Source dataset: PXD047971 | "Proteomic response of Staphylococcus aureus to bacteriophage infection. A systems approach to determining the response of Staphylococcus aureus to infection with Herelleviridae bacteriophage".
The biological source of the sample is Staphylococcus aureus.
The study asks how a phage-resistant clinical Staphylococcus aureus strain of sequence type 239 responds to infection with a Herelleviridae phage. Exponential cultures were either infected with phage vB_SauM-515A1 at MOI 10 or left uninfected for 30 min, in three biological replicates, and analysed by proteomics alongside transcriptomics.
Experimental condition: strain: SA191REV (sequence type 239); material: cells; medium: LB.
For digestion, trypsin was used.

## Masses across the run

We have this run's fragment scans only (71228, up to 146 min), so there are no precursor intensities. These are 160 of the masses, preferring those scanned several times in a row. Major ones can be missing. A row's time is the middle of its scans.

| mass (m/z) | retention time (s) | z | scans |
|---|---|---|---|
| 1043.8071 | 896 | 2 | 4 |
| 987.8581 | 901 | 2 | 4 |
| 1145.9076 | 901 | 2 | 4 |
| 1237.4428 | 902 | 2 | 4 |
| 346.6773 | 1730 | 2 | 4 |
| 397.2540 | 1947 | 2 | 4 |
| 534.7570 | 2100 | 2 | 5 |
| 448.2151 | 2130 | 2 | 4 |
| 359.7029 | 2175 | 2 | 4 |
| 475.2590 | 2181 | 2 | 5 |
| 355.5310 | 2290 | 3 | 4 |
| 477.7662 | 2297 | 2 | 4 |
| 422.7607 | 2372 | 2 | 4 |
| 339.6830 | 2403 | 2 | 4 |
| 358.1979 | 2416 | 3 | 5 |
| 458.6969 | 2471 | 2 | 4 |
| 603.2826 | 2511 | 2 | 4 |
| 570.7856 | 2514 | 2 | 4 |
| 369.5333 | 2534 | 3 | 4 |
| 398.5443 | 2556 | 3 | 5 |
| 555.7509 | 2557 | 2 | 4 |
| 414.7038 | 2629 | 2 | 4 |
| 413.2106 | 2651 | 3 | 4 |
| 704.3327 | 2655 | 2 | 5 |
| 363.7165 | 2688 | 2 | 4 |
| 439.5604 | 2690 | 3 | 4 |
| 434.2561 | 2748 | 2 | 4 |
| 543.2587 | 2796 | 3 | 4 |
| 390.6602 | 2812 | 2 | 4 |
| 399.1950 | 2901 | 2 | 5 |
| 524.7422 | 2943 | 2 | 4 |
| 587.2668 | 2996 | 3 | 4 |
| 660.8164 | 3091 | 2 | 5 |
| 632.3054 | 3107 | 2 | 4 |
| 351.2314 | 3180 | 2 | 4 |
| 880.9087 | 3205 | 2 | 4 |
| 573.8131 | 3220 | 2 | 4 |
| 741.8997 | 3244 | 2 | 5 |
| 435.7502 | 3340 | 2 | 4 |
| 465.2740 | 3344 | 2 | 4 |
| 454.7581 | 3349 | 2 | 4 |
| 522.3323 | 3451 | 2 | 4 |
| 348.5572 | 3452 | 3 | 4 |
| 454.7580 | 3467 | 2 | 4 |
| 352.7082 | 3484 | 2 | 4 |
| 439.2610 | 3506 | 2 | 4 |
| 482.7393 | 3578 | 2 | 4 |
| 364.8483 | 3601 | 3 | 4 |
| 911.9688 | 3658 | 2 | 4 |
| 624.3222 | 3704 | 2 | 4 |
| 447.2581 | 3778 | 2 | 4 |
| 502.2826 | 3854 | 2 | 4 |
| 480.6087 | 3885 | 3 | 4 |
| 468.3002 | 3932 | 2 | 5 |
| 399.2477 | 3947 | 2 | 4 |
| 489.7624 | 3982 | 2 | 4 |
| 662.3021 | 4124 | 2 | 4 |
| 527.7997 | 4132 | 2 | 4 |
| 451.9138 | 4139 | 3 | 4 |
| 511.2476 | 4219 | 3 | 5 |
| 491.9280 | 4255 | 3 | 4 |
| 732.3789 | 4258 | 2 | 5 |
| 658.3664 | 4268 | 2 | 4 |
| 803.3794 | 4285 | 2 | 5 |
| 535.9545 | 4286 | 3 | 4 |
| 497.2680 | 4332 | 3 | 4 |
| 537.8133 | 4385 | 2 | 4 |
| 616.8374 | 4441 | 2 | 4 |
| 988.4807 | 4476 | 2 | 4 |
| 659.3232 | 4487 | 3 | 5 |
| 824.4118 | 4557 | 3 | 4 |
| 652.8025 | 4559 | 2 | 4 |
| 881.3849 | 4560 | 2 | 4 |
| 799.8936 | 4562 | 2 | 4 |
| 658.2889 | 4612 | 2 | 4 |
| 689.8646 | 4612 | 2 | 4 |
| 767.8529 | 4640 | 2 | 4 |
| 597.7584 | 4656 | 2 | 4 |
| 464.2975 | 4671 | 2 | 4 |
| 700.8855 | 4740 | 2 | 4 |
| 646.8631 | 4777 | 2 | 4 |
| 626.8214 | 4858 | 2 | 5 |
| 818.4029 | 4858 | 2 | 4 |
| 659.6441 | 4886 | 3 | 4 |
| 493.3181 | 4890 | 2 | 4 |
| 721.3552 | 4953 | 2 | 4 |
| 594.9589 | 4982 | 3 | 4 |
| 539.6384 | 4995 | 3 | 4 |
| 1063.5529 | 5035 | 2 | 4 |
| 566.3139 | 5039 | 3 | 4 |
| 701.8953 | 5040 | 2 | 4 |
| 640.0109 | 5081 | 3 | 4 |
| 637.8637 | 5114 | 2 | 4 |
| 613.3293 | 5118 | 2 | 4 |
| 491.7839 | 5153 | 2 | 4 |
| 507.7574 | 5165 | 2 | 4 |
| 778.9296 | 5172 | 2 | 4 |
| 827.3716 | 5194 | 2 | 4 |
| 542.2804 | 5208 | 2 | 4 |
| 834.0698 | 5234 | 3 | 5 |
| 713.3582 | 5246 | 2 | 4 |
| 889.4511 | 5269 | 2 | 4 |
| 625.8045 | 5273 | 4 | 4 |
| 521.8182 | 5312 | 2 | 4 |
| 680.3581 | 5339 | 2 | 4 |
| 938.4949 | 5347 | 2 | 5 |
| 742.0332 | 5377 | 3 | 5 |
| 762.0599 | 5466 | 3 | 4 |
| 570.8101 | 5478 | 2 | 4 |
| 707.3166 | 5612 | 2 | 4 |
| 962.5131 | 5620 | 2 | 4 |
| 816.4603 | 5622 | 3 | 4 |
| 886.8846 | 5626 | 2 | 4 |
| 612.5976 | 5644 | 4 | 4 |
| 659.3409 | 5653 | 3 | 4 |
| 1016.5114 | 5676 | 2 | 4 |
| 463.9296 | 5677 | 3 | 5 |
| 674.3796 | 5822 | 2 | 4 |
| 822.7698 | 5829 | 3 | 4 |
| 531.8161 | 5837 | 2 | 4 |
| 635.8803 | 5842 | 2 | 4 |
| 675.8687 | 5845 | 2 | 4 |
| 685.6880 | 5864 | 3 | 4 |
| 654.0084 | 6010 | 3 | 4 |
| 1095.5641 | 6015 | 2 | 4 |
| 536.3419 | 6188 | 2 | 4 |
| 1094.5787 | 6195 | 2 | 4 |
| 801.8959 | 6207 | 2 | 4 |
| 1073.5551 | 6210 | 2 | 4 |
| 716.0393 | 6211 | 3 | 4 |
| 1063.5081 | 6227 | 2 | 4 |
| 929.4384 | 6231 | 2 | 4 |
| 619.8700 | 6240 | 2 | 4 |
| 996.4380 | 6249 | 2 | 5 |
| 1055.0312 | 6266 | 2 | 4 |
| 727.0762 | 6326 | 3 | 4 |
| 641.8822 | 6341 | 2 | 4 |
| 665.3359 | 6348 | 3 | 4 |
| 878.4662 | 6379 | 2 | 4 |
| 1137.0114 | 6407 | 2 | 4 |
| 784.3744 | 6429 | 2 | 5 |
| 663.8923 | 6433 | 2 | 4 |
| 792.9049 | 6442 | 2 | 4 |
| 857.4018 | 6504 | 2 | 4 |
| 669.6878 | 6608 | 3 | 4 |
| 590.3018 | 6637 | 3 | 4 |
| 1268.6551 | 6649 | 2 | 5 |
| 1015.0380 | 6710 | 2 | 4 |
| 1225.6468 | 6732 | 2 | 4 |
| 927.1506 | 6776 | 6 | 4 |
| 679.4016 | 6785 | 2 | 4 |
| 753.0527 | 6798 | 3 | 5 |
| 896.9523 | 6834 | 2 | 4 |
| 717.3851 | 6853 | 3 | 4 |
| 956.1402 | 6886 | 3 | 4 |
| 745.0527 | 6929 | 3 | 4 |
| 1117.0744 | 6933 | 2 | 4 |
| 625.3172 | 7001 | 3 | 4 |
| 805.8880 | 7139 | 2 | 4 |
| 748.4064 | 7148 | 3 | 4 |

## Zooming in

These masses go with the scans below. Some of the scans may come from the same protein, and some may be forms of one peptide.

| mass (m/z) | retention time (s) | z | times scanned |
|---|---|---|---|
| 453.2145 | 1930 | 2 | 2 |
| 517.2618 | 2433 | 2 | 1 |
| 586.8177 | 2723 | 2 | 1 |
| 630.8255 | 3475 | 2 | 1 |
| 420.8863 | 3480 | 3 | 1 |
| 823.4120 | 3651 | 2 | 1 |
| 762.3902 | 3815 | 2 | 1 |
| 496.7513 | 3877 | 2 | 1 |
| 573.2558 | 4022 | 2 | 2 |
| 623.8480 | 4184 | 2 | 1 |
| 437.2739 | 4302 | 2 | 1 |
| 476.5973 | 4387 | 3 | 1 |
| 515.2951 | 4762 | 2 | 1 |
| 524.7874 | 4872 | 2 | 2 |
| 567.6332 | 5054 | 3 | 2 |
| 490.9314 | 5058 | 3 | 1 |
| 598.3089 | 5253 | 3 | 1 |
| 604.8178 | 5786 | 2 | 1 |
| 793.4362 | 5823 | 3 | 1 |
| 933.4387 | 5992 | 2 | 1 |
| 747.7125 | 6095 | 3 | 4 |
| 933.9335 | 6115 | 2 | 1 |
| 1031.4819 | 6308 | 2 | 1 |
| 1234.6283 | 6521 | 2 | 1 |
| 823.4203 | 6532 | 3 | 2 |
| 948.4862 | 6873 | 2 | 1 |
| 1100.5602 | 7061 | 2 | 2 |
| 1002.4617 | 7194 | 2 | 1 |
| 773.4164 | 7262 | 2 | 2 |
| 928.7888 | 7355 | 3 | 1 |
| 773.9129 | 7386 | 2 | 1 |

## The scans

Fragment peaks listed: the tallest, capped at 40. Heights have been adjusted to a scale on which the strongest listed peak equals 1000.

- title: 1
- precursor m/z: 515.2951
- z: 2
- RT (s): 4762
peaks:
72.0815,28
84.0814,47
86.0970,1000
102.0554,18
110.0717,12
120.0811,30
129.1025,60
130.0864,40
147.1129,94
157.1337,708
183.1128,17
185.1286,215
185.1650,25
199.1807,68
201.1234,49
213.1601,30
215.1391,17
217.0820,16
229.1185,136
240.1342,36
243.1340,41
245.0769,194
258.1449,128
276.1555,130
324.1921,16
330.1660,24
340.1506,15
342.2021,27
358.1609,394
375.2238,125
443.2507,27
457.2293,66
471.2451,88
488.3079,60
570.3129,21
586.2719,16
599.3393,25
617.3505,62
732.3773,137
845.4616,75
Assigned peaks: 147.1129 y1 | 276.1555 y2 | 375.2238 y3 | 488.3079 y4 | 617.3505 y5 | 732.3773 y6 | 845.4616 y7 | 185.1286 b2 | 129.1025 y1-18 | 130.0864 y1-17 | 258.1449 y2-18 | 599.3393 y5-18 | 157.1337 a2 | 185.1650 internal-LV-28 | 201.1234 internal-ID-28 | 213.1601 internal-LV | 215.1391 internal-EL-28 | 217.0820 internal-DE-28 | 229.1185 internal-ID | 243.1340 internal-EL | 245.0769 internal-DE | 340.1506 internal-IDE-18 | 342.2021 internal-LID | 358.1609 internal-IDE | 457.2293 internal-DELV | 471.2451 internal-LIDE | 72.0815 imm(V) | 84.0814 imm(K-17) | 86.0970 imm(L/I) | 102.0554 imm(E)
Possible sequences:
#1 ALIDELVEK	0.99
From: Malonyl CoA-acyl carrier protein transacylase (fabD, Q93QD4)

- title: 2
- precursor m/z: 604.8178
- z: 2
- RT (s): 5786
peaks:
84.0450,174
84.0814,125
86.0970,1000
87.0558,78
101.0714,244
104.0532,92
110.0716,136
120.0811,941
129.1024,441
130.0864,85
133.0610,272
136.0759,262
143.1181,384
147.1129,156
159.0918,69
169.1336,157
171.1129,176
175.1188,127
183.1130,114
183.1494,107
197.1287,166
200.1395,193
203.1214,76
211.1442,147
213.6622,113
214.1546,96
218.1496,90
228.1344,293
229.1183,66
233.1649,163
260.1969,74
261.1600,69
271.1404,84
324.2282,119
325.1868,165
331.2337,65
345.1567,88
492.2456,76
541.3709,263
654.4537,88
Assigned peaks: 133.0610 y1 | 492.2456 b4 | 228.1344 y2-18 | 229.1183 y2-17 | 101.0714 a1 | 214.1546 a2 | 325.1868 internal-PVQ | 84.0450 imm(Q-17) | 86.0970 imm(L/I) | 87.0558 imm(N) | 120.0811 imm(F) | 136.0759 imm(Y)
Possible sequences:
#1 QLYSPVQFIN	0.30
From: Malonyl CoA-acyl carrier protein transacylase (fabD, Q93QD4), if the peptide is right

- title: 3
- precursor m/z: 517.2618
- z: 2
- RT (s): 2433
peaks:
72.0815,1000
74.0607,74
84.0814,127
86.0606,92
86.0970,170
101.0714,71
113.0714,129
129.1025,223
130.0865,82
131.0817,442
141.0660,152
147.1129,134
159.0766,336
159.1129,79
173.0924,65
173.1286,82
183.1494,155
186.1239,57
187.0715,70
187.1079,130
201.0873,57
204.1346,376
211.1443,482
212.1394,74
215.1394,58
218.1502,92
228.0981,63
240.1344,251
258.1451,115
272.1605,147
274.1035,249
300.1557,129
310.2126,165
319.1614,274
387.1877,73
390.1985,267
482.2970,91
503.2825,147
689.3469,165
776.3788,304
Assigned peaks: 147.1129 y1 | 204.1346 y2 | 319.1614 y3 | 390.1985 y4 | 503.2825 y5 | 689.3469 y7 | 776.3788 y8 | 159.0766 b2 | 258.1451 b3 | 129.1025 y1-18 | 130.0865 y1-17 | 186.1239 y2-18 | 187.1079 y2-17 | 141.0660 b2-18 | 240.1344 b3-18 | 131.0817 a2 | 187.0715 internal-GE | 274.1035 internal-SGE | 300.1557 internal-GEI | 387.1877 internal-SGEI | 72.0815 imm(V) | 74.0607 imm(T) | 84.0814 imm(K-17) | 86.0970 imm(L/I)
Possible sequences:
#1 GTVSGEIADGK	0.99
From: dITP/XTP pyrophosphatase (SAV1152, P64309)

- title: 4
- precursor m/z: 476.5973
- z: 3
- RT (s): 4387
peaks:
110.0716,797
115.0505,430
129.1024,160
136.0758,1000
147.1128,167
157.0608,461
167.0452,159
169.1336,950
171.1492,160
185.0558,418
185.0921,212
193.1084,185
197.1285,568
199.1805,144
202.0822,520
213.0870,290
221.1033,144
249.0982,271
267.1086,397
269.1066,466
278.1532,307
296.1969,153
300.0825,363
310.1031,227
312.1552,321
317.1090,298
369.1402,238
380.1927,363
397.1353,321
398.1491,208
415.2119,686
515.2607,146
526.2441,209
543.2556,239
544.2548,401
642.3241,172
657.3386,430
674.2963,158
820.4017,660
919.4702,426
Assigned peaks: 147.1128 y1 | 544.2548 b5 | 657.3386 b6 | 129.1024 y1-18 | 526.2441 b5-18 | 199.1805 a2 | 110.0716 imm(H)
Possible sequences:
#1 LLDSDLSSLHISK	0.25
From: DNA-binding protein (NCTC7878_01973, A0A166J4N5), if the peptide is right

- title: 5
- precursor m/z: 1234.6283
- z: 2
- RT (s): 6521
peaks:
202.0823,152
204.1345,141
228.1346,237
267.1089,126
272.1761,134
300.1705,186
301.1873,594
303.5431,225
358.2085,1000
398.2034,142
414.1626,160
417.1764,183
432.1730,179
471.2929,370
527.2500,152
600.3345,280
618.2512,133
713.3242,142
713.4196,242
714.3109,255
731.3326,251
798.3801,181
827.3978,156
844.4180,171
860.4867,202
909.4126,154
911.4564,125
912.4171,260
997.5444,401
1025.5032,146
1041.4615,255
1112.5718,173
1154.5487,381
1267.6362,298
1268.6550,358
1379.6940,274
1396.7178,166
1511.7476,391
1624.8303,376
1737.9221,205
Assigned peaks: 204.1345 y2 | 301.1873 y3 | 358.2085 y4 | 471.2929 y5 | 600.3345 y6 | 713.4196 y7 | 860.4867 y8 | 997.5444 y9 | 1112.5718 y10 | 1268.6550 y12 | 1396.7178 y13 | 1511.7476 y14 | 1624.8303 y15 | 1737.9221 y16 | 228.1346 b2 | 731.3326 b6 | 844.4180 b7 | 1379.6940 y13-17 | 398.2034 b4-18 | 527.2500 b5-18 | 713.3242 b6-18 | 714.3109 b6-17 | 827.3978 b7-17 | 202.0823 internal-NS | 272.1761 internal-WL-28 | 300.1705 internal-WL | 417.1764 internal-TEW | 432.1730 internal-NSTE
Possible sequences:
#1 INSTEWLIDQGVDHFIEIGPGK	0.99
From: Malonyl CoA-acyl carrier protein transacylase (fabD, Q93QD4)

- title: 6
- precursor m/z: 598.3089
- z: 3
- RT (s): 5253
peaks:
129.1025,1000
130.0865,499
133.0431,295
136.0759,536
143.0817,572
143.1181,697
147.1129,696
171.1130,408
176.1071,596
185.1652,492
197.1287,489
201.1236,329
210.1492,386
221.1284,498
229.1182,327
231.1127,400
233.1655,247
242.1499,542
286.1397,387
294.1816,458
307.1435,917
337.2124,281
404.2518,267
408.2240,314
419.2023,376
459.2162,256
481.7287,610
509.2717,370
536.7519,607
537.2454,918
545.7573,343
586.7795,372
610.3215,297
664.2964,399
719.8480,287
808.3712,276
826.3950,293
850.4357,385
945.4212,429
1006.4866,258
Assigned peaks: 147.1129 y1 | 307.1435 y2 | 664.2964 y5 | 1006.4866 y8 | 719.8480 y12^2+ | 143.0817 b2 | 242.1499 b3 | 129.1025 y1-18 | 130.0865 y1-17 | 286.1397 internal-GLD | 133.0431 imm(C(cam))
Possible sequences:
#1 AAVLGLDFDKVDEIC[+57.0215]K	0.90
From: Malonyl CoA-acyl carrier protein transacylase (fabD, Q93QD4)

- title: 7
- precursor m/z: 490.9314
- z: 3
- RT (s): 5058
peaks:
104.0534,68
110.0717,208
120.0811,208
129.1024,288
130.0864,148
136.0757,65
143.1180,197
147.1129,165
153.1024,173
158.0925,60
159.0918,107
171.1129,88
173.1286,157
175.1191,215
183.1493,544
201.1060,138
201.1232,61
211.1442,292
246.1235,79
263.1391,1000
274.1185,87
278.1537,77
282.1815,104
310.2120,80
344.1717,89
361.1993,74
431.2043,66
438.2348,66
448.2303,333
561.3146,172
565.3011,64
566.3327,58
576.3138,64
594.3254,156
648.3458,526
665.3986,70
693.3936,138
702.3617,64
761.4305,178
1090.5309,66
Assigned peaks: 147.1129 y1 | 278.1537 y2 | 565.3011 y5 | 702.3617 y6 | 1090.5309 y10 | 211.1442 b2 | 282.1815 b3 | 129.1024 y1-18 | 130.0864 y1-17 | 183.1493 a2 | 104.0534 imm(M) | 110.0717 imm(H) | 120.0811 imm(F)
Possible sequences:
#1 PLAVSGPFHSSLMK	0.99
From: Malonyl CoA-acyl carrier protein transacylase (fabD, Q93QD4)

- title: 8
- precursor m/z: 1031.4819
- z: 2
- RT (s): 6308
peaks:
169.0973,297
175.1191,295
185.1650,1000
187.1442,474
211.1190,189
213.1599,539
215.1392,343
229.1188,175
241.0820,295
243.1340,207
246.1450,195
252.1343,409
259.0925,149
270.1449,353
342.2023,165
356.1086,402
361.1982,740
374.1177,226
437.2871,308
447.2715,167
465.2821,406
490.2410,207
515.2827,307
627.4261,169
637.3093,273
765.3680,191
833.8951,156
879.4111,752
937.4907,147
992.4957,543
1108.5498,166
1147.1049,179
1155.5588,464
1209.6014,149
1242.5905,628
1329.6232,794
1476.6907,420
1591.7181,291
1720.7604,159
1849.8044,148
Assigned peaks: 175.1191 y1 | 361.1982 y2 | 490.2410 y3 | 637.3093 y4 | 765.3680 y5 | 879.4111 y6 | 992.4957 y7 | 1155.5588 y8 | 1242.5905 y9 | 1329.6232 y10 | 1476.6907 y11 | 1591.7181 y12 | 1720.7604 y13 | 1849.8044 y14 | 213.1599 b2 | 342.2023 b3 | 185.1650 a2 | 215.1392 internal-IE-28 | 241.0820 internal-EE-18 | 243.1340 internal-IE | 259.0925 internal-EE | 356.1086 internal-EED-18 | 374.1177 internal-EED
Possible sequences:
#1 VIEEDFSSYINQFEWR	0.99
From: Malonyl CoA-acyl carrier protein transacylase (fabD, Q93QD4)

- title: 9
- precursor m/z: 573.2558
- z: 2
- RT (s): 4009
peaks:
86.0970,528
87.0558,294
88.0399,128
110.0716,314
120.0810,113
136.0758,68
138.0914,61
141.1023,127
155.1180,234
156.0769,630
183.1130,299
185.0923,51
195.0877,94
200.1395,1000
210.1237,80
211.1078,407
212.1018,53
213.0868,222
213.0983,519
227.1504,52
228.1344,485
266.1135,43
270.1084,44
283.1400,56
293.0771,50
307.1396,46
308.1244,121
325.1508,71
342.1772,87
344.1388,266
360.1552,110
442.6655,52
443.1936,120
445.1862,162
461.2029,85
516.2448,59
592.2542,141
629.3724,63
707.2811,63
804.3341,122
Assigned peaks: 156.0769 y1 | 213.0983 y2 | 344.1388 y3 | 445.1862 y4 | 592.2542 y5 | 707.2811 y6 | 804.3341 y7 | 228.1344 b2 | 342.1772 b3 | 195.0877 y2-18 | 210.1237 b2-18 | 211.1078 b2-17 | 325.1508 b3-17 | 87.0558 a1 | 200.1395 a2 | 185.0923 internal-PD-28 | 212.1018 internal-NP | 213.0868 internal-PD | 360.1552 internal-PDF | 461.2029 internal-PDFT | 86.0970 imm(L/I) | 88.0399 imm(D) | 110.0716 imm(H) | 120.0810 imm(F)
Possible sequences:
#1 NLNPDFTMGH	0.99
From: Malonyl CoA-acyl carrier protein transacylase (fabD, Q93QD4)

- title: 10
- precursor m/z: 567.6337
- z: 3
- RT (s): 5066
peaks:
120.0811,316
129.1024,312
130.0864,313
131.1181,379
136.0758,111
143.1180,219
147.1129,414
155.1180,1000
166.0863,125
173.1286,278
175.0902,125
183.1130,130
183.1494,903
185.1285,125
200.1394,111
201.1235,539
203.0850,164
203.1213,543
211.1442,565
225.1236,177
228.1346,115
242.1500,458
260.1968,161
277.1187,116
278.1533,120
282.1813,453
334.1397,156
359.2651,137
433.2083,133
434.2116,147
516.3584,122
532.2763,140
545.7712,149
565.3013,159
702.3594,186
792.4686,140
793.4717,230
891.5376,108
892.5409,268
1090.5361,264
Compared with scan 7, the neutral mass is about 230.11 Da heavier. Recurring here: scan 7's y1, y2, y5, y6 and y10.
Assigned peaks: 147.1129 y1 | 278.1533 y2 | 565.3013 y5 | 702.3594 y6 | 1090.5361 y10 | 545.7712 y10^2+ | 129.1024 y1-18 | 130.0864 y1-17 | 203.1213 a2 | 282.1813 internal-PLA | 120.0811 imm(F)
Possible sequences:
#1 VMPLAVSGPFHSSLMK	0.90
From: Malonyl CoA-acyl carrier protein transacylase (fabD, Q93QD4)

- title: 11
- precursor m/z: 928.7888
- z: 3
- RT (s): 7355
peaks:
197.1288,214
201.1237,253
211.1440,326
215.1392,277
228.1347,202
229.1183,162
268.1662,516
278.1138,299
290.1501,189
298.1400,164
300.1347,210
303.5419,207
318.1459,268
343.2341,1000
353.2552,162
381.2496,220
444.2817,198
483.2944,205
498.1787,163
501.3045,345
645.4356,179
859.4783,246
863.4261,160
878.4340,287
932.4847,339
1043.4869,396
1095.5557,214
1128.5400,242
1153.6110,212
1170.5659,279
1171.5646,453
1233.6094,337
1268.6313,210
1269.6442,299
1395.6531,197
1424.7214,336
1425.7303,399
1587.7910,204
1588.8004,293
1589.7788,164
Assigned peaks: no ion series assigned
Possible sequences: no reliable match

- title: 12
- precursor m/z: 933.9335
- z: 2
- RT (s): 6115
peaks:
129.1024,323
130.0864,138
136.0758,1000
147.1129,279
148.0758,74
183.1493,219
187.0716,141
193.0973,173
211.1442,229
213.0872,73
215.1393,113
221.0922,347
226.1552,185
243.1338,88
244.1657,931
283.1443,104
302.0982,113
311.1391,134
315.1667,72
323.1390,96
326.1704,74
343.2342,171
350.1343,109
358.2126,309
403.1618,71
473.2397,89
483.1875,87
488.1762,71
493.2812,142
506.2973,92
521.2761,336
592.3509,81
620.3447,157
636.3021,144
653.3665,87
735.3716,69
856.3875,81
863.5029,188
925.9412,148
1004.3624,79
Assigned peaks: 147.1129 y1 | 244.1657 y2 | 343.2342 y3 | 506.2973 y4 | 653.3665 y5 | 863.5029 y7 | 221.0922 b2 | 350.1343 b3 | 1004.3624 b9 | 129.1024 y1-18 | 130.0864 y1-17 | 226.1552 y2-18 | 193.0973 a2 | 183.1493 internal-PI-28 | 187.0716 internal-GE | 211.1442 internal-PI | 213.0872 internal-DP | 283.1443 internal-FY-28 | 302.0982 internal-GEN[+0.9840] | 311.1391 internal-FY | 326.1704 internal-DPI | 358.2126 internal-PIF | 473.2397 internal-DPIF | 483.1875 internal-FGYD | 521.2761 internal-PIFY | 620.3447 internal-PIFYV | 136.0758 imm(Y)
Possible sequences:
#1 YGEN[+0.9840]GFGYDPIFYVPK	0.90
From: dITP/XTP pyrophosphatase (SAV1152, P64309)

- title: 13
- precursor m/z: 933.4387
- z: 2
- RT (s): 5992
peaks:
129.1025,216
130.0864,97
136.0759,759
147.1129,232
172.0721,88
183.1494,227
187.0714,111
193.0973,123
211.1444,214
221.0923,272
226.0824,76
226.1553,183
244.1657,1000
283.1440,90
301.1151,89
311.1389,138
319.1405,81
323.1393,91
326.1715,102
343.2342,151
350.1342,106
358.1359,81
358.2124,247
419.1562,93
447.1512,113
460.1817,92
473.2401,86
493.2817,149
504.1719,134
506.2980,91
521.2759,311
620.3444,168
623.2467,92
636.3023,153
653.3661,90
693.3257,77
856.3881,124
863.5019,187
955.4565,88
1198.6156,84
Compared with scan 12, the neutral mass is about 0.99 Da lighter. The peaks in common include scan 12's b2, b3, y1, y2, y3, y4, y5 and y7.
Assigned peaks: 147.1129 y1 | 244.1657 y2 | 343.2342 y3 | 506.2980 y4 | 653.3661 y5 | 863.5019 y7 | 1198.6156 y10 | 221.0923 b2 | 350.1342 b3 | 129.1025 y1-18 | 130.0864 y1-17 | 226.1553 y2-18 | 447.1512 b4-17 | 504.1719 b5-17 | 193.0973 a2 | 172.0721 internal-NG | 183.1494 internal-PI-28 | 187.0714 internal-GE | 211.1444 internal-PI | 283.1440 internal-FY-28 | 301.1151 internal-GEN | 311.1389 internal-FY | 319.1405 internal-NGF | 326.1715 internal-DPI | 358.1359 internal-GENG | 358.2124 internal-PIF | 473.2401 internal-DPIF | 521.2759 internal-PIFY | 620.3444 internal-PIFYV | 136.0759 imm(Y)
Possible sequences:
#1 YGENGFGYDPIFYVPK	0.99
From: dITP/XTP pyrophosphatase (SAV1152, P64309)

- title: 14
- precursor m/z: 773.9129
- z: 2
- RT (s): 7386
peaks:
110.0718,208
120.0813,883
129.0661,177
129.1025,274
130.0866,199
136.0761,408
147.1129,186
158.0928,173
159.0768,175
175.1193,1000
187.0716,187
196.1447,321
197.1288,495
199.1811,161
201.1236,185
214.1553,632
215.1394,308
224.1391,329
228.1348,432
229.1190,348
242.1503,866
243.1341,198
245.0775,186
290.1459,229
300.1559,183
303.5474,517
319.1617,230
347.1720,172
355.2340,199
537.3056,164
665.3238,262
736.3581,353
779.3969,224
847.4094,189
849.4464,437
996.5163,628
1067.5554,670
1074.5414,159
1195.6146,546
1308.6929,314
Assigned peaks: 147.1129 y1 | 319.1617 y3 | 779.3969 y7 | 187.0716 b2 | 300.1559 b3 | 129.1025 y1-18 | 130.0866 y1-17 | 159.0768 a2 | 120.0813 imm(F)
Possible sequences:
#1 N[+0.9840]AINLLQAFLEGDK	0.40
From: a variant or close relative of dITP/XTP pyrophosphatase (SAV1152, P64309), if the peptide is right

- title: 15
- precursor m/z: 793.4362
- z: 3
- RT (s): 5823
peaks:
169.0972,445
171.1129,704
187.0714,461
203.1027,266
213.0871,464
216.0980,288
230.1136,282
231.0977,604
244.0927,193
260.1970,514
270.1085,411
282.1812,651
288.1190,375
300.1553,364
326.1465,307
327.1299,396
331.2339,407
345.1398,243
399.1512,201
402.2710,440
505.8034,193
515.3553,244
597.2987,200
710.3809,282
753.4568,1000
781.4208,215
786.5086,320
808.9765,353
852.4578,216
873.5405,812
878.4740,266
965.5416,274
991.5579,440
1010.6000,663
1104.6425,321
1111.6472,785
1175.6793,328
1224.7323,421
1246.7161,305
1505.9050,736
Assigned peaks: 260.1970 y2 | 331.2339 y3 | 402.2710 y4 | 515.3553 y5 | 786.5086 y8 | 873.5405 y9 | 1010.6000 y10 | 505.8034 y10^2+ | 1111.6472 y11 | 1224.7323 y12 | 1505.9050 y15 | 753.4568 y15^2+ | 171.1129 b2 | 300.1553 b3 | 808.9765 y16-17^2+ | 169.0972 internal-PA | 187.0714 internal-GE | 203.1027 internal-ET-28 | 213.0871 internal-ET-18 | 216.0980 internal-NT | 230.1136 internal-TQ | 231.0977 internal-ET | 244.0927 internal-EN | 270.1085 internal-GET-18 | 282.1812 internal-PAL | 288.1190 internal-GET | 326.1465 internal-THS | 327.1299 internal-TEN-18 | 345.1398 internal-TEN
Possible sequences:
#1 LGETENTQPALLTHSSALLAALK	0.99
From: Malonyl CoA-acyl carrier protein transacylase (fabD, Q93QD4)

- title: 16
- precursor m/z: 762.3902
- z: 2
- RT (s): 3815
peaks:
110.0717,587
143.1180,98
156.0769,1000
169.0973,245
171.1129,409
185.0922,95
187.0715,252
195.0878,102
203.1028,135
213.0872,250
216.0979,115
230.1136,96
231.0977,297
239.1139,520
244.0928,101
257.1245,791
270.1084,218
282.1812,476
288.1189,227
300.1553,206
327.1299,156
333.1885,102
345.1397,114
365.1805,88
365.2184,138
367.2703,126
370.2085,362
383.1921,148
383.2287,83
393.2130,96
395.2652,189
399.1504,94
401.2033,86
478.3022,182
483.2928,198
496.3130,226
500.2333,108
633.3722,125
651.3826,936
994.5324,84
Compared with scan 15, this peptide measures about 854.52 Da lighter. Shared peaks include that scan's b2 and b3. Moved by the same mass: that scan's y10 to 156.0769 (y1 here), y11 to 257.1245 (y2 here), y12 to 370.2085 (y3 here), y15 to 651.3826 (y6 here).
Assigned peaks: 156.0769 y1 | 257.1245 y2 | 370.2085 y3 | 483.2928 y4 | 651.3826 y6 | 994.5324 y9 | 171.1129 b2 | 300.1553 b3 | 401.2033 b4 | 239.1139 y2-18 | 633.3722 y6-18 | 383.1921 b4-18 | 143.1180 a2 | 169.0973 internal-PA | 187.0715 internal-GE | 203.1028 internal-ET-28 | 213.0872 internal-ET-18 | 216.0979 internal-NT | 230.1136 internal-TQ | 231.0977 internal-ET | 244.0928 internal-EN | 270.1084 internal-GET-18 | 282.1812 internal-PAL | 288.1189 internal-GET | 327.1299 internal-TEN-18 | 345.1397 internal-TEN | 395.2652 internal-PALL | 496.3130 internal-PALLT | 110.0717 imm(H)
Possible sequences:
#1 LGETENTQPALLTH	0.99
From: Malonyl CoA-acyl carrier protein transacylase (fabD, Q93QD4)

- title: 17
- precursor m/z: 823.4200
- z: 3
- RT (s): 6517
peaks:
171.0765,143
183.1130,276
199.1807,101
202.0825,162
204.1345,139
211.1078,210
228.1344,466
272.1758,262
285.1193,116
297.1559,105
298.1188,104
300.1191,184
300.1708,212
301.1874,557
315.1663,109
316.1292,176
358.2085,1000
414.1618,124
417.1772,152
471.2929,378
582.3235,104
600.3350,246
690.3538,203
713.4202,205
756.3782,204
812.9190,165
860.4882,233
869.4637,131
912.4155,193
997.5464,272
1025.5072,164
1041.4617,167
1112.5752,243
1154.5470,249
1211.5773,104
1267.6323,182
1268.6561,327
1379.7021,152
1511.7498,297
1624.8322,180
Same neutral mass as scan 5, in a different charge state and at about the same time. Recurring here: that scan's y6, y7, y8, y9, y10, y12, y14 and y15.
Assigned peaks: 204.1345 y2 | 301.1874 y3 | 358.2085 y4 | 471.2929 y5 | 600.3350 y6 | 713.4202 y7 | 860.4882 y8 | 997.5464 y9 | 1112.5752 y10 | 1268.6561 y12 | 1511.7498 y14 | 756.3782 y14^2+ | 1624.8322 y15 | 812.9190 y15^2+ | 869.4637 y16^2+ | 228.1344 b2 | 315.1663 b3 | 582.3235 y6-18 | 1379.7021 y13-17 | 690.3538 y13-17^2+ | 211.1078 b2-17 | 297.1559 b3-18 | 202.0825 internal-NS | 272.1758 internal-WL-28 | 298.1188 internal-EW-18 | 300.1708 internal-WL | 316.1292 internal-EW | 417.1772 internal-TEW
Possible sequences:
#1 INSTEWLIDQGVDHFIEIGPGK	0.99
From: Malonyl CoA-acyl carrier protein transacylase (fabD, Q93QD4)

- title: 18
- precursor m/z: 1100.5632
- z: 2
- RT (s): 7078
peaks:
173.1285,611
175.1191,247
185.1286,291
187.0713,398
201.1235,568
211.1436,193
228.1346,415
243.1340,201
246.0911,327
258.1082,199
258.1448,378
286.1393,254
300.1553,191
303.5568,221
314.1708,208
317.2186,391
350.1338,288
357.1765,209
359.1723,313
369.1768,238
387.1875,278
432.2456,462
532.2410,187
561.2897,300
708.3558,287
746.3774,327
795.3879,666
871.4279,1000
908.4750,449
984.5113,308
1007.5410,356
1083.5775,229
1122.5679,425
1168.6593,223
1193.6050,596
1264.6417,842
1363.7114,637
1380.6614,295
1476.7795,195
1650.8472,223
Assigned peaks: 317.2186 y3 | 432.2456 y4 | 561.2897 y5 | 708.3558 y6 | 795.3879 y7 | 908.4750 y8 | 1007.5410 y9 | 1122.5679 y10 | 1193.6050 y11 | 1264.6417 y12 | 1363.7114 y13 | 1650.8472 y16 | 201.1235 b2 | 258.1448 b3 | 387.1875 b4 | 369.1768 b4-18 | 532.2410 b5-18 | 173.1285 a2 | 187.0713 internal-GE | 258.1082 internal-AAD | 286.1393 internal-ADV | 300.1553 internal-LGE | 350.1338 internal-GEY | 357.1765 internal-VAAD
Possible sequences:
#1 SLGEYSSLVAADVLSFEDAVK	0.90
From: Malonyl CoA-acyl carrier protein transacylase (fabD, Q93QD4)

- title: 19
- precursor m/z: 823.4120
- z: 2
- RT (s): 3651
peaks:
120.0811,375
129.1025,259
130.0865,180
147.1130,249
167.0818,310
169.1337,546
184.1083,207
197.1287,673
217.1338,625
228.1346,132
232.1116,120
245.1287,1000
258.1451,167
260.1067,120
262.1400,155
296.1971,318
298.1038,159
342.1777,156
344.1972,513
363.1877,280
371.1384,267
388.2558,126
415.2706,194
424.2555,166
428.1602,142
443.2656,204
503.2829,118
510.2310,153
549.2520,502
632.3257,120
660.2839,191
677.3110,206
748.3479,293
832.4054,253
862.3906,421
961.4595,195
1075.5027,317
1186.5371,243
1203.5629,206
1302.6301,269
Assigned peaks: 147.1130 y1 | 262.1400 y2 | 363.1877 y3 | 549.2520 y5 | 677.3110 y6 | 748.3479 y7 | 862.3906 y8 | 961.4595 y9 | 1075.5027 y10 | 1203.5629 y11 | 1302.6301 y12 | 245.1287 b2 | 344.1972 b3 | 443.2656 b4 | 129.1025 y1-18 | 130.0865 y1-17 | 660.2839 y6-17 | 1186.5371 y11-17 | 217.1338 a2 | 415.2706 a4 | 169.1337 internal-PV-28 | 197.1287 internal-PV | 228.1346 internal-VQ | 296.1971 internal-PVV | 342.1777 internal-VQN | 424.2555 internal-PVVQ | 120.0811 imm(F)
Possible sequences:
#1 FPVVQNVNAQGETDK	0.99
From: Malonyl CoA-acyl carrier protein transacylase (fabD, Q93QD4)
Probably co-isolated: QMQGEEIAEEDLQK (2+), giving 260.1067 b2 | 388.2558 y3 | 503.2829 y4 | 632.3257 y5 | 832.4054 y7

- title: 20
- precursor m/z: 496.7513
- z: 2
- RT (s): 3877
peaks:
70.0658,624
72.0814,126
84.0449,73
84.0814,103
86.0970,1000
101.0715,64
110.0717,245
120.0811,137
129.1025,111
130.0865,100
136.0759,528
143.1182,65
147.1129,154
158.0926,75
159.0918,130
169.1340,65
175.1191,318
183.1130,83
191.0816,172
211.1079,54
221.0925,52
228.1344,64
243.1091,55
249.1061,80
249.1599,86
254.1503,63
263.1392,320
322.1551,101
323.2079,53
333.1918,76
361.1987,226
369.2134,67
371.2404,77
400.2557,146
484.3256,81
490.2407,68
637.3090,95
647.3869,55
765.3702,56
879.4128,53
Compared with scan 8, the neutral mass is about 1069.46 Da lighter. Recurring here: that scan's y1, y2, y3, y4, y5 and y6.
Assigned peaks: 175.1191 y1 | 361.1987 y2 | 490.2407 y3 | 637.3090 y4 | 765.3702 y5 | 879.4128 y6 | 228.1344 b2 | 158.0926 y1-17 | 211.1079 b2-17 | 84.0449 imm(E-18) | 86.0970 imm(L/I) | 101.0715 imm(Q) | 120.0811 imm(F) | 159.0918 imm(W)
Possible sequences:
#1 INQFEWR	0.99
From: Malonyl CoA-acyl carrier protein transacylase (fabD, Q93QD4)

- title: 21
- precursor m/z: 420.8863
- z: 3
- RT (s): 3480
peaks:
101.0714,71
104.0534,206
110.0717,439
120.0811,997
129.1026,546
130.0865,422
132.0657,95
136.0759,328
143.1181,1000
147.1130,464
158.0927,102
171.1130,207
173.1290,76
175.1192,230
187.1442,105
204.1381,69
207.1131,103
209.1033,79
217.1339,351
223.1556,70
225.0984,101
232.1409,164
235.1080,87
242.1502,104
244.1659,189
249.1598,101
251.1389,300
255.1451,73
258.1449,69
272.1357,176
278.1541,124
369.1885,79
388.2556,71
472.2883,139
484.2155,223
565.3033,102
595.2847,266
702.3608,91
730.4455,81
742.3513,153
Compared with scan 7, this peptide measures about 210.14 Da lighter. Shared peaks include scan 7's y1, y2, y5 and y6.
Assigned peaks: 147.1130 y1 | 278.1541 y2 | 565.3033 y5 | 702.3608 y6 | 171.1130 b2 | 258.1449 b3 | 129.1026 y1-18 | 130.0865 y1-17 | 143.1181 a2 | 225.0984 internal-HS | 104.0534 imm(M) | 110.0717 imm(H) | 120.0811 imm(F)
Possible sequences:
#1 AVSGPFHSSLMK	0.99
From: Malonyl CoA-acyl carrier protein transacylase (fabD, Q93QD4)

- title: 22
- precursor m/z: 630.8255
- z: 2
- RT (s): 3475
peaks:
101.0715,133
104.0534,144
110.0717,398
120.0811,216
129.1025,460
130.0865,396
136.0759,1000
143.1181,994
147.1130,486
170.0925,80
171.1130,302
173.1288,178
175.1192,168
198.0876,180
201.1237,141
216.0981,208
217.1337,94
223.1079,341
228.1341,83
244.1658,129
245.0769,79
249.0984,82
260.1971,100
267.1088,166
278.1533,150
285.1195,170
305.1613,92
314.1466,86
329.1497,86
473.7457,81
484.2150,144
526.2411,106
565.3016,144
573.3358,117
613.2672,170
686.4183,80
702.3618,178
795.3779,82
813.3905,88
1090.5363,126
The same neutral mass as scan 21, in a different charge state and at about the same time. Shared peaks include that scan's b2, y1, y2, y5 and y6.
Assigned peaks: 147.1130 y1 | 278.1533 y2 | 565.3016 y5 | 702.3618 y6 | 473.7457 y8^2+ | 1090.5363 y10 | 171.1130 b2 | 129.1025 y1-18 | 130.0865 y1-17 | 143.1181 a2 | 173.1288 internal-SL-28 | 201.1237 internal-SL | 104.0534 imm(M) | 110.0717 imm(H) | 120.0811 imm(F)
Possible sequences:
#1 AVSGPFHSSLMK	0.98
From: Malonyl CoA-acyl carrier protein transacylase (fabD, Q93QD4)

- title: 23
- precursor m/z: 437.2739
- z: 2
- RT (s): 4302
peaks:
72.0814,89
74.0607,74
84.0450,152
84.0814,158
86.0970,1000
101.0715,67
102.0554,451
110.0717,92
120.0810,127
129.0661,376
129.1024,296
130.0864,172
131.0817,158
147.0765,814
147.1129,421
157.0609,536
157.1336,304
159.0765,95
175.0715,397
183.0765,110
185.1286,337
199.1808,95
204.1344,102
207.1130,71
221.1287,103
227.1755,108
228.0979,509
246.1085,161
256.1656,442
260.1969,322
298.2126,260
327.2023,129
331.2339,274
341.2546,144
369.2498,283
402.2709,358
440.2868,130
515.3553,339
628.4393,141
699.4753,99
Against scan 15, the neutral mass is about 1504.75 Da lighter. Recurring here: that scan's y2, y3, y4 and y5.
Assigned peaks: 147.1129 y1 | 260.1969 y2 | 331.2339 y3 | 402.2709 y4 | 515.3553 y5 | 628.4393 y6 | 699.4753 y7 | 175.0715 b2 | 246.1085 b3 | 129.1024 y1-18 | 130.0864 y1-17 | 157.0609 b2-18 | 228.0979 b3-18 | 147.0765 a2 | 131.0817 internal-SA-28 | 157.1336 internal-AL-28 | 159.0765 internal-SA | 185.1286 internal-AL | 199.1808 internal-LL-28 | 227.1755 internal-LL | 256.1656 internal-LAA | 298.2126 internal-ALL | 369.2498 internal-ALLA | 84.0814 imm(K-17) | 86.0970 imm(L/I)
Possible sequences:
#1 SSALLAALK	0.99
From: Malonyl CoA-acyl carrier protein transacylase (fabD, Q93QD4)

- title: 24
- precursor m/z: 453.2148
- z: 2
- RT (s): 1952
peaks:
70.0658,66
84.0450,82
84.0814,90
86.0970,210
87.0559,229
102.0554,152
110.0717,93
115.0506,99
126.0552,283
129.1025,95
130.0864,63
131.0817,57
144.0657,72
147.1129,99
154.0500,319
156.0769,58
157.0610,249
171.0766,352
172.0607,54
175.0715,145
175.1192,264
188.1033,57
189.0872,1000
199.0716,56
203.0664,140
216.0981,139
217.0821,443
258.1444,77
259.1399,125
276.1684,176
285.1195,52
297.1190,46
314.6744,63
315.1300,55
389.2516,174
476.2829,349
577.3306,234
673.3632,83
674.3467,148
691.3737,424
Assigned peaks: 147.1129 y1 | 203.0664 b2 | 129.1025 y1-18 | 130.0864 y1-17 | 258.1444 y2-18 | 175.0715 a2 | 84.0450 imm(E-18) | 84.0814 imm(K-17) | 86.0970 imm(L/I) | 87.0559 imm(N) | 102.0554 imm(E)
Possible sequences:
#1 SDEANIEK	0.90
From: dITP/XTP pyrophosphatase (SAV1152, P64309)

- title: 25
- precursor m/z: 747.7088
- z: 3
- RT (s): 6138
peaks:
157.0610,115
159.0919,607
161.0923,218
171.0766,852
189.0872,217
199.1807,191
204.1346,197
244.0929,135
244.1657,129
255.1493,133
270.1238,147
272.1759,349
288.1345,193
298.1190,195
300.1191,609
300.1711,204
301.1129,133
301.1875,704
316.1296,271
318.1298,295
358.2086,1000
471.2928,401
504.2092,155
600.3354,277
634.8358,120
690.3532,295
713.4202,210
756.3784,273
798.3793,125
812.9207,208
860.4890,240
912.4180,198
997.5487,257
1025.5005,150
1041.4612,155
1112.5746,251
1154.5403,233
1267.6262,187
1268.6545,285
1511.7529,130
Against scan 17, the neutral mass is about 227.13 Da lighter. The peaks in common include that scan's y7, y8, y9, y10, y12, y14, y14^2+ and y15^2+.
Assigned peaks: 204.1346 y2 | 301.1875 y3 | 358.2086 y4 | 471.2928 y5 | 600.3354 y6 | 713.4202 y7 | 860.4890 y8 | 997.5487 y9 | 1112.5746 y10 | 1268.6545 y12 | 634.8358 y12^2+ | 1511.7529 y14 | 756.3784 y14^2+ | 812.9207 y15^2+ | 189.0872 b2 | 318.1298 b3 | 504.2092 b4 | 690.3532 y13-17^2+ | 171.0766 b2-18 | 300.1191 b3-18 | 161.0923 a2 | 244.0929 internal-DQ | 272.1759 internal-WL-28 | 288.1345 internal-EW-28 | 298.1190 internal-EW-18 | 300.1711 internal-WL | 301.1129 internal-DQG | 316.1296 internal-EW | 159.0919 imm(W)
Possible sequences:
#1 STEWLIDQGVDHFIEIGPGK	0.99
From: Malonyl CoA-acyl carrier protein transacylase (fabD, Q93QD4)

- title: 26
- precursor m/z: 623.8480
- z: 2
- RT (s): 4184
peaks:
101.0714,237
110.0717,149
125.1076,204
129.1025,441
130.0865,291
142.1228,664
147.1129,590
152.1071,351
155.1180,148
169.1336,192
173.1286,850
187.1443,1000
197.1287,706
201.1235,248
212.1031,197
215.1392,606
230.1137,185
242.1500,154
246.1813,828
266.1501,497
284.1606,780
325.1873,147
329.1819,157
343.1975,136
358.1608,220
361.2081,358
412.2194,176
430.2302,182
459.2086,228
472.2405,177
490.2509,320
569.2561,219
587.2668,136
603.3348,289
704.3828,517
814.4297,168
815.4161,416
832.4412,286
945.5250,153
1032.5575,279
Assigned peaks: 147.1129 y1 | 246.1813 y2 | 361.2081 y3 | 490.2509 y4 | 603.3348 y5 | 704.3828 y6 | 832.4412 y7 | 945.5250 y8 | 1032.5575 y9 | 215.1392 b2 | 129.1025 y1-18 | 130.0865 y1-17 | 343.1975 y3-18 | 472.2405 y4-18 | 814.4297 y7-18 | 815.4161 y7-17 | 197.1287 b2-18 | 284.1606 b3-18 | 187.1443 a2 | 173.1286 internal-SI-28 | 201.1235 internal-SI | 212.1031 internal-QT-18 | 230.1137 internal-QT | 242.1500 internal-IQ | 329.1819 internal-SIQ | 358.1608 internal-LED | 430.2302 internal-TSIQ | 459.2086 internal-TLED | 101.0714 imm(Q)
Possible sequences:
#1 LTSIQTLEDVK	0.99
From: Malonyl CoA-acyl carrier protein transacylase (fabD, Q93QD4)

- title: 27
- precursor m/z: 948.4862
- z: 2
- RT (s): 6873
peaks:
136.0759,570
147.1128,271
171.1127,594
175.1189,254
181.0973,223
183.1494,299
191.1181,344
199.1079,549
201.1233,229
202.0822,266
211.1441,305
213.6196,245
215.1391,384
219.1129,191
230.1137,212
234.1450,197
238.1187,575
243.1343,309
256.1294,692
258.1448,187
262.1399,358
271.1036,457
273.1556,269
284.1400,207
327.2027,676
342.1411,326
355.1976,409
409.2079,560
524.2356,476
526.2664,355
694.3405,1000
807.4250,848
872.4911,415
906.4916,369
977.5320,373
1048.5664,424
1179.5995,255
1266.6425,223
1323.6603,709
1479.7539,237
Assigned peaks: 147.1128 y1 | 262.1399 y2 | 409.2079 y3 | 524.2356 y4 | 694.3405 y6 | 807.4250 y7 | 906.4916 y8 | 977.5320 y9 | 1048.5664 y10 | 1179.5995 y11 | 1266.6425 y12 | 1323.6603 y13 | 1479.7539 y15 | 219.1129 b2 | 191.1181 a2 | 171.1127 internal-AV | 181.0973 internal-PT-18 | 199.1079 internal-PT | 238.1187 internal-PTG-18 | 256.1294 internal-PTG | 258.1448 internal-TGV | 355.1976 internal-PTGV
Possible sequences:
#1 AFPTGVGSMAAVLGLDFDK	0.99
From: Malonyl CoA-acyl carrier protein transacylase (fabD, Q93QD4)

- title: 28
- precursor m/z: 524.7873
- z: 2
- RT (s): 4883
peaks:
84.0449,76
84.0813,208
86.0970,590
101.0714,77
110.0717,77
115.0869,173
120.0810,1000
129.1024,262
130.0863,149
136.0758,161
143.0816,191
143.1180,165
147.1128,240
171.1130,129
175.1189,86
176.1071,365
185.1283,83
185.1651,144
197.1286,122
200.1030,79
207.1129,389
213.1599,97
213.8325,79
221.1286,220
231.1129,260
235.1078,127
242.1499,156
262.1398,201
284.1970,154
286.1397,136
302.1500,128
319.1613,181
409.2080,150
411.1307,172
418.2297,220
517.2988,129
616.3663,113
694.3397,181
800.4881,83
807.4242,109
Relative to scan 6, the neutral mass is about 744.34 Da lighter. Recurring here: that scan's b2, b3 and y1. Shifted by that mass: that scan's y8 to 262.1398 (y2 here).
Assigned peaks: 147.1128 y1 | 262.1398 y2 | 409.2080 y3 | 319.1613 y5^2+ | 694.3397 y6 | 807.4242 y7 | 143.0816 b2 | 242.1499 b3 | 129.1024 y1-18 | 130.0863 y1-17 | 115.0869 a2 | 143.1180 internal-AV-28 | 171.1130 internal-AV | 185.1651 internal-VL-28 | 213.1599 internal-VL | 284.1970 internal-AVL | 286.1397 internal-GLD | 84.0813 imm(K-17) | 86.0970 imm(L/I) | 120.0810 imm(F)
Possible sequences:
#1 AAVLGLDFDK	0.99
From: Malonyl CoA-acyl carrier protein transacylase (fabD, Q93QD4)

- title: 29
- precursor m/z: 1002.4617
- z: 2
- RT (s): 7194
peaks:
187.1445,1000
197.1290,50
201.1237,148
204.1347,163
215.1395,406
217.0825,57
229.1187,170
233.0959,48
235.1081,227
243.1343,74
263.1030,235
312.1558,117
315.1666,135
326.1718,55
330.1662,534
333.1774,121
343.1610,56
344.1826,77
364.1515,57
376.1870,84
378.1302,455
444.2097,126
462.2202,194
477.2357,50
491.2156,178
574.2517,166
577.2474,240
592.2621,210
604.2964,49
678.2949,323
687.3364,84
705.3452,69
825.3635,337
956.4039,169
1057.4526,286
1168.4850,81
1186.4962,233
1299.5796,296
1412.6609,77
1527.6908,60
Assigned peaks: 204.1347 y2 | 333.1774 y3 | 462.2202 y4 | 577.2474 y5 | 678.2949 y6 | 825.3635 y7 | 956.4039 y8 | 1057.4526 y9 | 1186.4962 y10 | 1299.5796 y11 | 1412.6609 y12 | 1527.6908 y13 | 215.1395 b2 | 330.1662 b3 | 477.2357 b4 | 592.2621 b5 | 705.3452 b6 | 315.1666 y3-18 | 444.2097 y4-18 | 1168.4850 y10-18 | 197.1290 b2-18 | 312.1558 b3-18 | 574.2517 b5-18 | 687.3364 b6-18 | 187.1445 a2 | 201.1237 internal-LD-28 | 217.0825 internal-TD | 229.1187 internal-LD | 233.0959 internal-TM | 235.1081 internal-DF-28 | 243.1343 internal-LE | 263.1030 internal-DF | 326.1718 internal-LET-18 | 344.1826 internal-LET | 364.1515 internal-FTD | 376.1870 internal-LDF | 378.1302 internal-DFD | 491.2156 internal-LDFD
Possible sequences:
#1 TLDFDILETMFTDEEGK	0.99
From: Malonyl CoA-acyl carrier protein transacylase (fabD, Q93QD4)

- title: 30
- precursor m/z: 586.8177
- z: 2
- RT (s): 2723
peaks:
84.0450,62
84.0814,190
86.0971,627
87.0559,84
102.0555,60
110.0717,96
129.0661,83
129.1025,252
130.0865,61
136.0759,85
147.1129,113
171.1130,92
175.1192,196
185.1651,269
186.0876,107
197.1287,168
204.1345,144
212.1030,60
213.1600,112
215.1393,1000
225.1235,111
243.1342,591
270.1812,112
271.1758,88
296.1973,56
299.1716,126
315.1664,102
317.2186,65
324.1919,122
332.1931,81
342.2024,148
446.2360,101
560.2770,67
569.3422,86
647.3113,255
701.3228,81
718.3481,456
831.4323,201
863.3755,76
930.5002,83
Assigned peaks: 147.1129 y1 | 204.1345 y2 | 332.1931 y3 | 446.2360 y4 | 560.2770 y5 | 647.3113 y6 | 718.3481 y7 | 831.4323 y8 | 930.5002 y9 | 243.1342 b2 | 342.2024 b3 | 129.1025 y1-18 | 130.0865 y1-17 | 315.1664 y3-17 | 701.3228 y7-17 | 225.1235 b2-18 | 324.1919 b3-18 | 102.0555 a1 | 215.1393 a2 | 185.1651 internal-IV-28 | 186.0876 internal-QG | 213.1600 internal-IV | 84.0450 imm(E-18) | 84.0814 imm(K-17) | 86.0971 imm(L/I) | 87.0559 imm(N)
Possible sequences:
#1 EIVIASNNQGK	0.99
From: dITP/XTP pyrophosphatase (SAV1152, P64309)

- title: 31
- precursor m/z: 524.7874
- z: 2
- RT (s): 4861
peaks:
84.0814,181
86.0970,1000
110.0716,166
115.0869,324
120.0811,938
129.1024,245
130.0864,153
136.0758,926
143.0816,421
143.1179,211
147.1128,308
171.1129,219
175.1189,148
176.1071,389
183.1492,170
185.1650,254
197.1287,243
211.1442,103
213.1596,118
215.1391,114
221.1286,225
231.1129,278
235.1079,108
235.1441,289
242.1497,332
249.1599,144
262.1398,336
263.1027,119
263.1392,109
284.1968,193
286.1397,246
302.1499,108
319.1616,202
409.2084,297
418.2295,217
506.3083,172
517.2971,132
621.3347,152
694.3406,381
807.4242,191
The same precursor as scan 28 and at about the same time. The peaks in common include scan 28's b2, b3, y1, y2, y3, y5^2+, y6 and y7.
Assigned peaks: 147.1128 y1 | 262.1398 y2 | 409.2084 y3 | 319.1616 y5^2+ | 694.3406 y6 | 807.4242 y7 | 143.0816 b2 | 242.1497 b3 | 129.1024 y1-18 | 130.0864 y1-17 | 115.0869 a2 | 143.1179 internal-AV-28 | 171.1129 internal-AV | 185.1650 internal-VL-28 | 213.1596 internal-VL | 235.1079 internal-DF-28 | 263.1027 internal-DF | 284.1968 internal-AVL | 286.1397 internal-GLD | 84.0814 imm(K-17) | 86.0970 imm(L/I) | 120.0811 imm(F)
Possible sequences:
#1 AAVLGLDFDK	0.99
From: Malonyl CoA-acyl carrier protein transacylase (fabD, Q93QD4)

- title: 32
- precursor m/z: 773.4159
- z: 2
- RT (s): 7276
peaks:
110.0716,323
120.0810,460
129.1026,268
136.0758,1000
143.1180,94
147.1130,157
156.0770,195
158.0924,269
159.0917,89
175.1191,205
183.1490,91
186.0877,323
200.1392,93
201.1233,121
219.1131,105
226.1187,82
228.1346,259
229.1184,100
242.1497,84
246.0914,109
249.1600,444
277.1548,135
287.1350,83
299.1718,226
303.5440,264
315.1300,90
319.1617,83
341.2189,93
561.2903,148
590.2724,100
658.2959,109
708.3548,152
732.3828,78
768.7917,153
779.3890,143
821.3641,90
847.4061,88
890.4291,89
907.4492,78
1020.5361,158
Assigned peaks: 147.1130 y1 | 319.1617 y3 | 561.2903 y5 | 708.3548 y6 | 779.3890 y7 | 907.4492 y8 | 1020.5361 y9 | 186.0877 b2 | 299.1718 b3 | 129.1026 y1-18 | 890.4291 y8-17 | 158.0924 a2 | 341.2189 internal-INL | 120.0810 imm(F)
Possible sequences:
#1 NAINLLQAFLEGDK	0.99
From: a variant or close relative of dITP/XTP pyrophosphatase (SAV1152, P64309)

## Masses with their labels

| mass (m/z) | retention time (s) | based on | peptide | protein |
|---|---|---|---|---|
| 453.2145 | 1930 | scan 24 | SDEANIEK | SAV1152 |
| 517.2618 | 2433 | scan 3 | GTVSGEIADGK | SAV1152 |
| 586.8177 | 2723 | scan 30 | EIVIASNNQGK | SAV1152 |
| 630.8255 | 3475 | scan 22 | AVSGPFHSSLMK | fabD |
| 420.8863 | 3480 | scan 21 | AVSGPFHSSLMK | fabD |
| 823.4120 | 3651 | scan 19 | FPVVQNVNAQGETDK | fabD |
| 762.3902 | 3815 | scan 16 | LGETENTQPALLTH | fabD |
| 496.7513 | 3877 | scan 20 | INQFEWR | fabD |
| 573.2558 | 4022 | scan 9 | NLNPDFTMGH | fabD |
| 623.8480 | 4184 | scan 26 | LTSIQTLEDVK | fabD |
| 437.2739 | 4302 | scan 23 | SSALLAALK | fabD |
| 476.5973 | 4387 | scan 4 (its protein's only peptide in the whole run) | LLDSDLSSLHISK (only a guess) | DNA-binding protein (A0A166J4N5), if the peptide is right (rests on one peptide) |
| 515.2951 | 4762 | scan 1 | ALIDELVEK | fabD |
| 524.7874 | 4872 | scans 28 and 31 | AAVLGLDFDK | fabD |
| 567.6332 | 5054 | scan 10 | VMPLAVSGPFHSSLMK | fabD |
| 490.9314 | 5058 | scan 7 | PLAVSGPFHSSLMK | fabD |
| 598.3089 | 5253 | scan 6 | AAVLGLDFDKVDEIC[+57.0215]K | fabD |
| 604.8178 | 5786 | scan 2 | QLYSPVQFIN (only a guess) | fabD, if the peptide is right |
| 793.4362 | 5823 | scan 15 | LGETENTQPALLTHSSALLAALK | fabD |
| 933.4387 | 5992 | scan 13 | YGENGFGYDPIFYVPK | SAV1152 |
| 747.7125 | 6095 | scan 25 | STEWLIDQGVDHFIEIGPGK | fabD |
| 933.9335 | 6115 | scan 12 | YGEN[+0.9840]GFGYDPIFYVPK | SAV1152 |
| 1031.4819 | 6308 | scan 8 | VIEEDFSSYINQFEWR | fabD |
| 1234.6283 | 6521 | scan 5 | INSTEWLIDQGVDHFIEIGPGK | fabD |
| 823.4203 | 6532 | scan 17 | INSTEWLIDQGVDHFIEIGPGK | fabD |
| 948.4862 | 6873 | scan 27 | AFPTGVGSMAAVLGLDFDK | fabD |
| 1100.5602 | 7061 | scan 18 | SLGEYSSLVAADVLSFEDAVK | fabD |
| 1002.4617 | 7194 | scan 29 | TLDFDILETMFTDEEGK | fabD |
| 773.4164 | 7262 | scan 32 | NAINLLQAFLEGDK | a variant or close relative of SAV1152 |
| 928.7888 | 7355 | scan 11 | unassigned | - |
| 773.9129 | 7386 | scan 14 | N[+0.9840]AINLLQAFLEGDK (only a guess) | a variant or close relative of SAV1152, if the peptide is right |

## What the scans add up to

- Scans 1, 5, 6, 7, 8, 9, 10, 15, 16, 17, 18, 19, 20, 21, 22, 23, 25, 26, 27, 28, 29 and 31: 19 peptides of Malonyl CoA-acyl carrier protein transacylase (fabD, Q93QD4). These scans cover residues 39-109, 121-145, 172-180, 189-220, 224-238, 256-277 and 292-302 of its 308 residues. Scan 2 may belong here too.
- Scans 3, 12, 13, 24, 30 and 32: 5 peptides of dITP/XTP pyrophosphatase (SAV1152, P64309) or of its close relatives. Scan 14 may belong here too.